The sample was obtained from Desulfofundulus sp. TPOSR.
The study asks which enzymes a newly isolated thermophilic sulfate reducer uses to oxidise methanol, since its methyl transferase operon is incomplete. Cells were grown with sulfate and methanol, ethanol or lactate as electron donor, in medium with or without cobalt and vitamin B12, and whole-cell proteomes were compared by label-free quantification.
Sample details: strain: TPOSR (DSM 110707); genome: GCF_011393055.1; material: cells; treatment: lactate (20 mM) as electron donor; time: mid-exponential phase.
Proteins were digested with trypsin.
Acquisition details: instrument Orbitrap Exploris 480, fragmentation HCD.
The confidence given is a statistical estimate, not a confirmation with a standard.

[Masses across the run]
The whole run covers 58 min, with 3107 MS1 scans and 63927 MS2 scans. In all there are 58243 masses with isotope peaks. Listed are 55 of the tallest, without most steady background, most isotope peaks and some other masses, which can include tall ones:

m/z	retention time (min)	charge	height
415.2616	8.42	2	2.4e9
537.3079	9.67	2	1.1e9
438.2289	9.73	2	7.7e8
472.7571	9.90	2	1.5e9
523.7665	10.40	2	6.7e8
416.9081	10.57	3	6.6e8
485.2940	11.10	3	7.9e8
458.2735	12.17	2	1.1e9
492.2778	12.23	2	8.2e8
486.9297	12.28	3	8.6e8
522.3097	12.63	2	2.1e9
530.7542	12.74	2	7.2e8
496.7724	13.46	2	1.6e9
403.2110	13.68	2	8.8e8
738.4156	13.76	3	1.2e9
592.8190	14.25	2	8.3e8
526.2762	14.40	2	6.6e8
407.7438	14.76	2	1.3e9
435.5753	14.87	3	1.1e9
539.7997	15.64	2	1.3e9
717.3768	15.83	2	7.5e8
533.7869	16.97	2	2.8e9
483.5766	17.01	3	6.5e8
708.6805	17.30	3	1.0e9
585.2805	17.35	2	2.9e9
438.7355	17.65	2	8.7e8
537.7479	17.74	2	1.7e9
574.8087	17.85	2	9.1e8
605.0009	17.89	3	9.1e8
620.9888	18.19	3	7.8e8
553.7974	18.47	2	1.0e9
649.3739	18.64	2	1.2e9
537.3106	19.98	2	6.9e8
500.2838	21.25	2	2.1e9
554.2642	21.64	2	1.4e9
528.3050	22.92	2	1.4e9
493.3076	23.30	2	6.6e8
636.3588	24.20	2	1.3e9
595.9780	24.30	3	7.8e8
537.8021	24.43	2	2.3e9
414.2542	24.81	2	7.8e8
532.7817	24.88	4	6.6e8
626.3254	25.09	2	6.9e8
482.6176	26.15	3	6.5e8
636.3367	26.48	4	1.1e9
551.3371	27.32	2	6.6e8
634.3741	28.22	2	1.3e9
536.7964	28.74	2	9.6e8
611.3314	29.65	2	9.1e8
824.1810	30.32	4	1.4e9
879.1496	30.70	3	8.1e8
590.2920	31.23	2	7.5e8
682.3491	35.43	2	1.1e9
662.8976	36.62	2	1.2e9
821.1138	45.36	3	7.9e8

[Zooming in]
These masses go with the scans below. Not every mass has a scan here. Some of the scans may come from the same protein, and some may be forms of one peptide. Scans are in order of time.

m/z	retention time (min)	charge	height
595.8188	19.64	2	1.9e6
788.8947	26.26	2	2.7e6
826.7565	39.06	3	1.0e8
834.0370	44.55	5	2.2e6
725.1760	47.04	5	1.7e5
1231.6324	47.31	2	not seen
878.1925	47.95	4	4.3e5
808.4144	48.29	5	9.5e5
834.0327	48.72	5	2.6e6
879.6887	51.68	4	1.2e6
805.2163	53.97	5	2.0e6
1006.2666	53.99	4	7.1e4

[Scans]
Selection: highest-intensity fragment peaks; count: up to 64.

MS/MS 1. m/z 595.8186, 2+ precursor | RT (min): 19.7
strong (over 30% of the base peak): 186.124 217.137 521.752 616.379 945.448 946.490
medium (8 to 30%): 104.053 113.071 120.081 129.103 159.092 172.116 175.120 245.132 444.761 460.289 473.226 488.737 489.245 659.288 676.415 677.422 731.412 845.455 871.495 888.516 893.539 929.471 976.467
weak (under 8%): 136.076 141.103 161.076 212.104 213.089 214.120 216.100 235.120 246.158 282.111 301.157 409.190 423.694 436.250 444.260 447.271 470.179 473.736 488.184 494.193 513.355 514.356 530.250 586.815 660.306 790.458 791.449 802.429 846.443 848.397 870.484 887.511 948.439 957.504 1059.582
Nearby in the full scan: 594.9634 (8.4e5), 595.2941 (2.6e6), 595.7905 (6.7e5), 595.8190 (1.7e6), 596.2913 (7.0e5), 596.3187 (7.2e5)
Call: MITNDGVTIAR (almost certain)
Protein: Chaperonin GroEL (groEL, A0A1M6E6S5, Desulfofundulus thermosubterraneus)
Annotated peaks:
m/z 104.053: Imm-M
m/z 175.120: y1
m/z 216.100: internal TN
m/z 217.137: a2
m/z 245.132: b2
m/z 246.158: y2
m/z 460.289: y4
m/z 586.815: precursor-H2O++
m/z 616.379: y6
m/z 731.412: y7
m/z 845.455: y8
m/z 929.471: y9-NH3
m/z 946.490: y9
m/z 1059.582: y10

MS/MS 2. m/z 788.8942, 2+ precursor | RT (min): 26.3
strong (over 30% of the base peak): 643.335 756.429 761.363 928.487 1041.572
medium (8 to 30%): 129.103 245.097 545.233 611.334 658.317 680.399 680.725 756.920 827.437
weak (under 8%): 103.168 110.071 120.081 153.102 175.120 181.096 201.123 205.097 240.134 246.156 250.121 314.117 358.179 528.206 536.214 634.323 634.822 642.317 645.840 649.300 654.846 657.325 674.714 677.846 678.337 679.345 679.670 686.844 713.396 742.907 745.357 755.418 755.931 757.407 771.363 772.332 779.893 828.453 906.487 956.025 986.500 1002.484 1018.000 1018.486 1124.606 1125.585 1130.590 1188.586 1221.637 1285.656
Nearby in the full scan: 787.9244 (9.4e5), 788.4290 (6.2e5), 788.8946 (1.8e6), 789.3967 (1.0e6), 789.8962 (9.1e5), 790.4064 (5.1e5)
Call: FGSPM[Oxidation]ITNDGVT[Dehydrated]IAR (about even); else FGSPM[Oxidation]ITND[Dehydrated]GVTIAR (about even)
These differ only in where the modification sits.
Protein: Chaperonin GroEL (groEL, A0A1M6E6S5, Desulfofundulus thermosubterraneus)
Annotated peaks (top candidate):
m/z 120.081: Imm-F
m/z 175.120: y1
m/z 205.097: b2
m/z 240.134: internal GVT[Dehydrated]
m/z 246.156: y2
m/z 358.179: internal PM[Oxidation]I
m/z 536.214: b5
m/z 611.334: y12-CH4SO++
m/z 634.323: y12-H2O++
m/z 634.822: y12-NH3++
m/z 643.335: y12++
m/z 649.300: b6
m/z 654.846: y13-CH4SO++
m/z 677.846: y13-H2O++
m/z 678.337: y13-NH3++
m/z 686.844: y13++
m/z 713.396: y7
m/z 779.893: precursor-H2O++
m/z 827.437: y8
m/z 928.487: y9
m/z 1041.572: y10
m/z 1124.606: y11-CH4SO
m/z 1188.586: y11
m/z 1285.656: y12

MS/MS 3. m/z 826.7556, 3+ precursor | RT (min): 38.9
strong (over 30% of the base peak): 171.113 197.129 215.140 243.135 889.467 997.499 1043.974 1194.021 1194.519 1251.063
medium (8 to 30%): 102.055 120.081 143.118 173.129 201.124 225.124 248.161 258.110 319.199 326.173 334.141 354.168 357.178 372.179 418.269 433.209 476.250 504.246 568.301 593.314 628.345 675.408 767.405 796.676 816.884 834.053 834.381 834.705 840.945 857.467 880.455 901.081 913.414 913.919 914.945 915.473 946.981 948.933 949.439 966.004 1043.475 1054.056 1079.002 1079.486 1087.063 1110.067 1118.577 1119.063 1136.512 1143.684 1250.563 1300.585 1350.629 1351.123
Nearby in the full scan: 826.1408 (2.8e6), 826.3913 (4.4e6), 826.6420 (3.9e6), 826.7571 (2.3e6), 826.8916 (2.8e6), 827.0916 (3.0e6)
Call: EIELTDPFENM[Oxidation]GAQLVKEVATK (almost certain)
Protein: Chaperonin GroEL (groEL, A0A1M6E6S5, Desulfofundulus thermosubterraneus)
Annotated peaks:
m/z 102.055: a1
m/z 120.081: Imm-F
m/z 143.118: internal VA-CO
m/z 171.113: internal VA
m/z 201.124: y4-NH3++
m/z 215.140: a2
m/z 225.124: b2-H2O
m/z 243.135: b2
m/z 248.161: y2
m/z 319.199: y3
m/z 354.168: b3-H2O
m/z 372.179: b3
m/z 418.269: y4
m/z 568.301: b5-H2O
m/z 675.408: y6
m/z 767.405: y14++
m/z 840.945: y15++
m/z 857.467: y16-CH4SO++
m/z 880.455: y16-H2O++
m/z 889.467: y16++
m/z 946.981: y17++
m/z 997.499: y18++
m/z 1054.056: y19++
m/z 1110.067: y20-NH3++
m/z 1118.577: y20++
m/z 1143.684: y11

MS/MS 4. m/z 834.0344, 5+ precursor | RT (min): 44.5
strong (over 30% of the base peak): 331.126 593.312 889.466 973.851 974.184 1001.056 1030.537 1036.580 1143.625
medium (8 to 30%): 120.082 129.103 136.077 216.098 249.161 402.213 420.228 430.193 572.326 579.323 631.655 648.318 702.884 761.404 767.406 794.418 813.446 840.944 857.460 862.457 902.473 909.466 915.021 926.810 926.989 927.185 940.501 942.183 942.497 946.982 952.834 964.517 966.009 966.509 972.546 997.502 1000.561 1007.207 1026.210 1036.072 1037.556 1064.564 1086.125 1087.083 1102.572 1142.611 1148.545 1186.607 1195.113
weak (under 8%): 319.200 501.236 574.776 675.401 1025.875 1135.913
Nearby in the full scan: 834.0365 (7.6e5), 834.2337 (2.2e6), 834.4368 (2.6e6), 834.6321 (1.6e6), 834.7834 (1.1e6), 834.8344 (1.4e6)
Compared with scan 3, this peptide measures about 1687.89 Da heavier. Recurring here: scan 3's y3, y6, y14++, y15++, y16++, y17++ and y18++.
Call: KFGSPMITNDGVTIAREIELTDPFENM[Oxidation]GAQLVKEVATK (almost certain)
Protein: Chaperonin GroEL (groEL, A0A1M6E6S5, Desulfofundulus thermosubterraneus)
Annotated peaks:
m/z 120.082: Imm-F
m/z 129.103: y1-H2O
m/z 216.098: internal TN
m/z 319.200: y3
m/z 331.126: internal TND
m/z 402.213: b4-H2O
m/z 420.228: b4
m/z 574.776: b11++
m/z 593.312: y16+++
m/z 631.655: y17+++
m/z 648.318: b6
m/z 675.401: y6
m/z 702.884: y13++
m/z 761.404: b7
m/z 767.406: y14++
m/z 840.944: y15++
m/z 862.457: b8
m/z 889.466: y16++
m/z 902.473: y24+++
m/z 909.466: b17++
m/z 946.982: y17++
m/z 966.009: b18++
m/z 966.509: b18++ isotope
m/z 973.851: y26+++
m/z 974.184: y26+++ isotope
m/z 997.502: y18++
m/z 1025.875: y28+++
m/z 1026.210: y28+++ isotope
m/z 1030.537: b19++
m/z 1087.083: b20++
m/z 1135.913: y31+++
m/z 1148.545: b11
m/z 1186.607: b22-NH3++
m/z 1195.113: b22++

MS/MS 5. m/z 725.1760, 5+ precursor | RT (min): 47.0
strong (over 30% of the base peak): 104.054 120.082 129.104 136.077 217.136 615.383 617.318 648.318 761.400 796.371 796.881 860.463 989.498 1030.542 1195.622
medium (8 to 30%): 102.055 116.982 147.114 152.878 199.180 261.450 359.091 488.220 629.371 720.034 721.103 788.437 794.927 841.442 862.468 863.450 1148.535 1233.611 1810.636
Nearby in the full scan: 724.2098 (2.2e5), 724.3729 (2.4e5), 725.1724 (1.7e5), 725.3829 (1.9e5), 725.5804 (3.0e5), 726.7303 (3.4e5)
Compared with scan 4, the neutral mass is about 544.29 Da lighter. Recurring here: that scan's b6, b7, b11 and b19++. Shifted by that mass, divided by the ion's charge: that scan's y16++ to 617.318 (y11++ here).
Call: KFGSPMITNDGVTIAREIELTDPFENMGAQLVK (highly likely)
Protein: Chaperonin GroEL (groEL, A0A1M6E6S5, Desulfofundulus thermosubterraneus)
Annotated peaks:
m/z 102.055: Imm-E
m/z 104.054: Imm-M
m/z 120.082: Imm-F
m/z 129.104: y1-H2O
m/z 147.114: y1
m/z 615.383: y6
m/z 617.318: y11++
m/z 648.318: b6
m/z 761.400: b7
m/z 860.463: y8
m/z 989.498: y9
m/z 1030.542: b19++
m/z 1148.535: b11
m/z 1233.611: y11

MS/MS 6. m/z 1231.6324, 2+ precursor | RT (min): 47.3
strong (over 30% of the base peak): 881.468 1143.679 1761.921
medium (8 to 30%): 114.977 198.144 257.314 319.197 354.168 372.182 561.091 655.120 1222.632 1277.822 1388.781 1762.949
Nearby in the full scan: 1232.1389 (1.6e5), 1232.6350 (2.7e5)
Against scan 3, this peptide measures about 15.99 Da lighter. Shared peaks include that scan's b3, y3 and y11. Moved by the same mass, divided by the ion's charge: scan 3's y16++ to 881.468.
Call: EIELTDPFENMGAQLVKEVATK (about even)
Protein: Chaperonin GroEL (groEL, A0A1M6E6S5, Desulfofundulus thermosubterraneus), if the peptide is right
Annotated peaks:
m/z 319.197: y3
m/z 354.168: b3-H2O
m/z 372.182: b3
m/z 881.468: y16++
m/z 1143.679: y11
m/z 1222.632: precursor-H2O++
m/z 1388.781: y13
m/z 1761.921: y16

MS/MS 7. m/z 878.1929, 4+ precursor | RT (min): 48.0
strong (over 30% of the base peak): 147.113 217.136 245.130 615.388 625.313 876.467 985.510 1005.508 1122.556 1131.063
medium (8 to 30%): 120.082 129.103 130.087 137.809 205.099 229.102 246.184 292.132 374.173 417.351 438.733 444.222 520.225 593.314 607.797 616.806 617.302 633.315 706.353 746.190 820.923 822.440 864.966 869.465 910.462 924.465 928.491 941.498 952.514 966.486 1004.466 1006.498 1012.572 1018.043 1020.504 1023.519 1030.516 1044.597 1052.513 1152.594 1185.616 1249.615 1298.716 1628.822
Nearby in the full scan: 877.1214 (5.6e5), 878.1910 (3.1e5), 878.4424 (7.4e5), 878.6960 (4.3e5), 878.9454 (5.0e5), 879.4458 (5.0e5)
Call: FGSPMITNDGVTIAREIELTDPFENM[Oxidation]GAQLVK (highly likely)
Protein: Chaperonin GroEL (groEL, A0A1M6E6S5, Desulfofundulus thermosubterraneus)
Annotated peaks:
m/z 120.082: Imm-F
m/z 129.103: y1-H2O
m/z 130.087: y1-NH3
m/z 147.113: y1
m/z 205.099: b2
m/z 217.136: internal PF-CO
m/z 229.102: internal PM
m/z 245.130: internal PF
m/z 246.184: y2
m/z 292.132: b3
m/z 374.173: internal PFE
m/z 438.733: y8++
m/z 520.225: b5
m/z 615.388: y6
m/z 616.806: y11-NH3++
m/z 617.302: y11-NH3++ isotope
m/z 625.313: y11++
m/z 633.315: b6
m/z 876.467: y8
m/z 966.486: b18++
m/z 1005.508: y9
m/z 1122.556: b21-NH3++
m/z 1131.063: b21++
m/z 1152.594: y10
m/z 1249.615: y11

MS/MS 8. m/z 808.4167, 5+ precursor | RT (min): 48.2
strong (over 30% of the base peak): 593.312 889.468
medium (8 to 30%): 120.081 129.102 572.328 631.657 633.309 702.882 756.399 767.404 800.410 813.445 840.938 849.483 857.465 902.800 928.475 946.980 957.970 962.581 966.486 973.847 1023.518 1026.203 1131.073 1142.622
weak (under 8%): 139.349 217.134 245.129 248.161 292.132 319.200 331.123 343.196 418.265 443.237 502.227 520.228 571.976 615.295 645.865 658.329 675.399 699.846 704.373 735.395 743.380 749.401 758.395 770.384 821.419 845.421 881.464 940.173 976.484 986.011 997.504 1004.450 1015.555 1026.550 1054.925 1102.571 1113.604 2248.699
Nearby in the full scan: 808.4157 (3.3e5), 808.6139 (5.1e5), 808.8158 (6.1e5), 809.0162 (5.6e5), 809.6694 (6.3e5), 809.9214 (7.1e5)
Compared with scan 4, the neutral mass is about 128.09 Da lighter. Recurring here: that scan's y14++, y15++, y16++, y16+++, y17++, y17+++, y18++ and y26+++. Shifted by that mass, divided by the ion's charge: that scan's b4 to 292.132 (b3 here), b6 to 520.228 (b5 here), b7 to 633.309 (b6 here), b17++ to 845.421 (b16++ here), b19++ to 966.486 (b18++ here).
Call: FGSPMITNDGVTIAREIELTDPFENM[Oxidation]GAQLVKEVATK (almost certain)
Protein: Chaperonin GroEL (groEL, A0A1M6E6S5, Desulfofundulus thermosubterraneus)
Annotated peaks:
m/z 120.081: Imm-F
m/z 129.102: y1-H2O
m/z 217.134: internal PF-CO
m/z 245.129: internal PF
m/z 248.161: y2
m/z 292.132: b3
m/z 319.200: y3
m/z 418.265: y4
m/z 443.237: internal PMIT
m/z 520.228: b5
m/z 593.312: y16+++
m/z 615.295: b6-H2O
m/z 631.657: y17+++
m/z 633.309: b6
m/z 645.865: y12++
m/z 675.399: y6
m/z 702.882: y13++
m/z 758.395: y14-H2O++
m/z 767.404: y14++
m/z 840.938: y15++
m/z 845.421: b16++
m/z 857.465: y16-CH4SO++
m/z 889.468: y16++
m/z 940.173: y25+++
m/z 946.980: y17++
m/z 957.970: b18-NH3++
m/z 966.486: b18++
m/z 973.847: y26+++
m/z 997.504: y18++
m/z 1131.073: b21++

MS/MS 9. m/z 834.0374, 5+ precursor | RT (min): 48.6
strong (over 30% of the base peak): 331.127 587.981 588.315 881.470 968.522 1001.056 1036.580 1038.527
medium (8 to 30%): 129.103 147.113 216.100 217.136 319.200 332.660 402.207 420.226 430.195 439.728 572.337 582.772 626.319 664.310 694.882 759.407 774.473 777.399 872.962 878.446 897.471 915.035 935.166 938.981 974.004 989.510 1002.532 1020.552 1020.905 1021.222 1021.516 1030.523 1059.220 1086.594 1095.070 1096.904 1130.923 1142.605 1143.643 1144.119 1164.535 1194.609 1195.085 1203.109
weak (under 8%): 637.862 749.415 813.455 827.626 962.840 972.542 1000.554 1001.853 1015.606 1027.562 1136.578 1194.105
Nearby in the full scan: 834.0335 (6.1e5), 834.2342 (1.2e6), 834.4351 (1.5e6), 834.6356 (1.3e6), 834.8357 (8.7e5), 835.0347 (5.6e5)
Call: KFGSPM[Oxidation]ITNDGVTIAREIELTDPFENMGAQLVKEVATK (highly likely)
Protein: Chaperonin GroEL (groEL, A0A1M6E6S5, Desulfofundulus thermosubterraneus)
Annotated peaks:
m/z 129.103: y1-H2O
m/z 147.113: y1
m/z 216.100: internal TN
m/z 319.200: y3
m/z 331.127: internal TND
m/z 332.660: b6++
m/z 420.226: b4
m/z 439.728: b8++
m/z 572.337: y11++
m/z 582.772: b11++
m/z 587.981: y16+++
m/z 588.315: y16+++ isotope
m/z 626.319: y17+++
m/z 637.862: y12++
m/z 664.310: b6
m/z 694.882: y13++
m/z 759.407: y14++
m/z 774.473: y7
m/z 777.399: b7
m/z 872.962: y16-NH3++
m/z 878.446: b8
m/z 881.470: y16++
m/z 938.981: y17++
m/z 968.522: y26+++
m/z 974.004: b18++
m/z 989.510: y18++
m/z 1015.606: y9
m/z 1020.552: y28+++
m/z 1038.527: b19++
m/z 1095.070: b20++
m/z 1096.904: y30+++
m/z 1136.578: b21-H2O++
m/z 1164.535: b11
m/z 1194.105: b22-H2O++
m/z 1194.609: b22-NH3++
m/z 1203.109: b22++

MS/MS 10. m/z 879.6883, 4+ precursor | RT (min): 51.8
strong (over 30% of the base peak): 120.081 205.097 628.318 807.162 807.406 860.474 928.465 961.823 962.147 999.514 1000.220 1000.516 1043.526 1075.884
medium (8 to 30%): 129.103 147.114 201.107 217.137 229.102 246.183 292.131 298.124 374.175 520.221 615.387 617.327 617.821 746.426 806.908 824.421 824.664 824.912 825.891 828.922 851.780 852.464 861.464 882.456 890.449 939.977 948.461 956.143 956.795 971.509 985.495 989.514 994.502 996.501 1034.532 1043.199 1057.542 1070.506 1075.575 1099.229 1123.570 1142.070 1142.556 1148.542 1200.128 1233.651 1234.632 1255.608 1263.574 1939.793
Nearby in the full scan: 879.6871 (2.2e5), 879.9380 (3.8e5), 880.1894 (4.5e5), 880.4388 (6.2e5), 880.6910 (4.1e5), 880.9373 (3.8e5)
Call: FGSPMITNDGVTIAREIELTDPFENMGAQLVK plus a sodium ion in place of a proton (+21.982 Da), site not determined (about even)
Protein: Chaperonin GroEL (groEL, A0A1M6E6S5, Desulfofundulus thermosubterraneus), if the peptide is right
Annotated peaks:
m/z 120.081: Imm-F
m/z 129.103: y1-H2O
m/z 147.114: y1
m/z 205.097: b2
m/z 246.183: y2
m/z 292.131: b3
m/z 374.175: internal PFE
m/z 520.221: b5
m/z 615.387: y6
m/z 617.327: y11++
m/z 746.426: y7
m/z 806.908: y29++++
m/z 807.162: y29++++ isotope
m/z 851.780: y23+++
m/z 860.474: y8
m/z 961.823: y26+++
m/z 971.509: y9-H2O
m/z 989.514: y9
m/z 999.514: y27+++
m/z 1043.199: y28+++
m/z 1043.526: y28+++ isotope
m/z 1123.570: y31+++
m/z 1142.070: b21++
m/z 1233.651: y11
m/z 1255.608: b23-NH3++

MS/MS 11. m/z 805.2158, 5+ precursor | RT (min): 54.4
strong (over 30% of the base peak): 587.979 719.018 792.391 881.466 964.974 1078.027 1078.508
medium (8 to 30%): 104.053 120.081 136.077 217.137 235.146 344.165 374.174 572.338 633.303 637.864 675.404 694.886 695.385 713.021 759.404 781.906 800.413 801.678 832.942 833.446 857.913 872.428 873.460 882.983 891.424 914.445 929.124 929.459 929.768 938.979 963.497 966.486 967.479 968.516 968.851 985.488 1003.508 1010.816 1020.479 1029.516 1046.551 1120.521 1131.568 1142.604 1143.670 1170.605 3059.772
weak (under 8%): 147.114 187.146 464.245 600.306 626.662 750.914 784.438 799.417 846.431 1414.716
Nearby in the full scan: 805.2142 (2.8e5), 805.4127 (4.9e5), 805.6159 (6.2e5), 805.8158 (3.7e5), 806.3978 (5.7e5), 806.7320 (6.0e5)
Relative to scan 8, this peptide measures about 16.00 Da lighter. Recurring here: that scan's b6, b18++ and y6. Moved by the same mass, divided by the ion's charge: that scan's y12++ to 637.864, y13++ to 694.886, y14++ to 759.404, y15++ to 832.942, y16++ to 881.466.
Call: FGSPMITNDGVTIAREIELTDPFENMGAQLVKEVATK (highly likely)
Protein: Chaperonin GroEL (groEL, A0A1M6E6S5, Desulfofundulus thermosubterraneus)
Annotated peaks:
m/z 104.053: Imm-M
m/z 120.081: Imm-F
m/z 147.114: y1
m/z 374.174: internal PFE
m/z 572.338: y11++
m/z 587.979: y16+++
m/z 633.303: b6
m/z 637.864: y12++
m/z 675.404: y6
m/z 694.886: y13++
m/z 695.385: y13++ isotope
m/z 759.404: y14++
m/z 832.942: y15++
m/z 833.446: y15++ isotope
m/z 873.460: y23+++
m/z 881.466: y16++
m/z 938.979: y17++
m/z 966.486: b18++
m/z 968.516: y26+++
m/z 968.851: y26+++ isotope
m/z 1143.670: y11

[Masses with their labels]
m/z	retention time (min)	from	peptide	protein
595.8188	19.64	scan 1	MITNDGVTIAR	groEL
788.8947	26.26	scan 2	FGSPM[Oxidation]ITNDGVT[Dehydrated]IAR (site uncertain)	groEL
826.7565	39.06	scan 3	EIELTDPFENM[Oxidation]GAQLVKEVATK	groEL
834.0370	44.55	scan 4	KFGSPMITNDGVTIAREIELTDPFENM[Oxidation]GAQLVKEVATK	groEL
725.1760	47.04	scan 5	KFGSPMITNDGVTIAREIELTDPFENMGAQLVK	groEL
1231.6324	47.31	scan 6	EIELTDPFENMGAQLVKEVATK (uncertain)	groEL, if the peptide is right
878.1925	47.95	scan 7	FGSPMITNDGVTIAREIELTDPFENM[Oxidation]GAQLVK	groEL
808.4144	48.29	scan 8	FGSPMITNDGVTIAREIELTDPFENM[Oxidation]GAQLVKEVATK	groEL
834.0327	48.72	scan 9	KFGSPM[Oxidation]ITNDGVTIAREIELTDPFENMGAQLVKEVATK	groEL
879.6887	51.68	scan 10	FGSPMITNDGVTIAREIELTDPFENMGAQLVK with a sodium ion in place of a proton (+21.982 Da) (unlocalised) (only a guess)	groEL, if the peptide is right
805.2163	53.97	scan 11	FGSPMITNDGVTIAREIELTDPFENMGAQLVKEVATK	groEL
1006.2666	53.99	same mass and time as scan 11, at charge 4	FGSPMITNDGVTIAREIELTDPFENMGAQLVKEVATK	groEL

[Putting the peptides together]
- Scans 1, 2, 3, 4, 5, 7, 8, 9 and 11: 7 peptides of Chaperonin GroEL (groEL, A0A1M6E6S5, Desulfofundulus thermosubterraneus). These scans cover residues 43-80 of its 539 residues. Scans 6 and 10 may belong here too.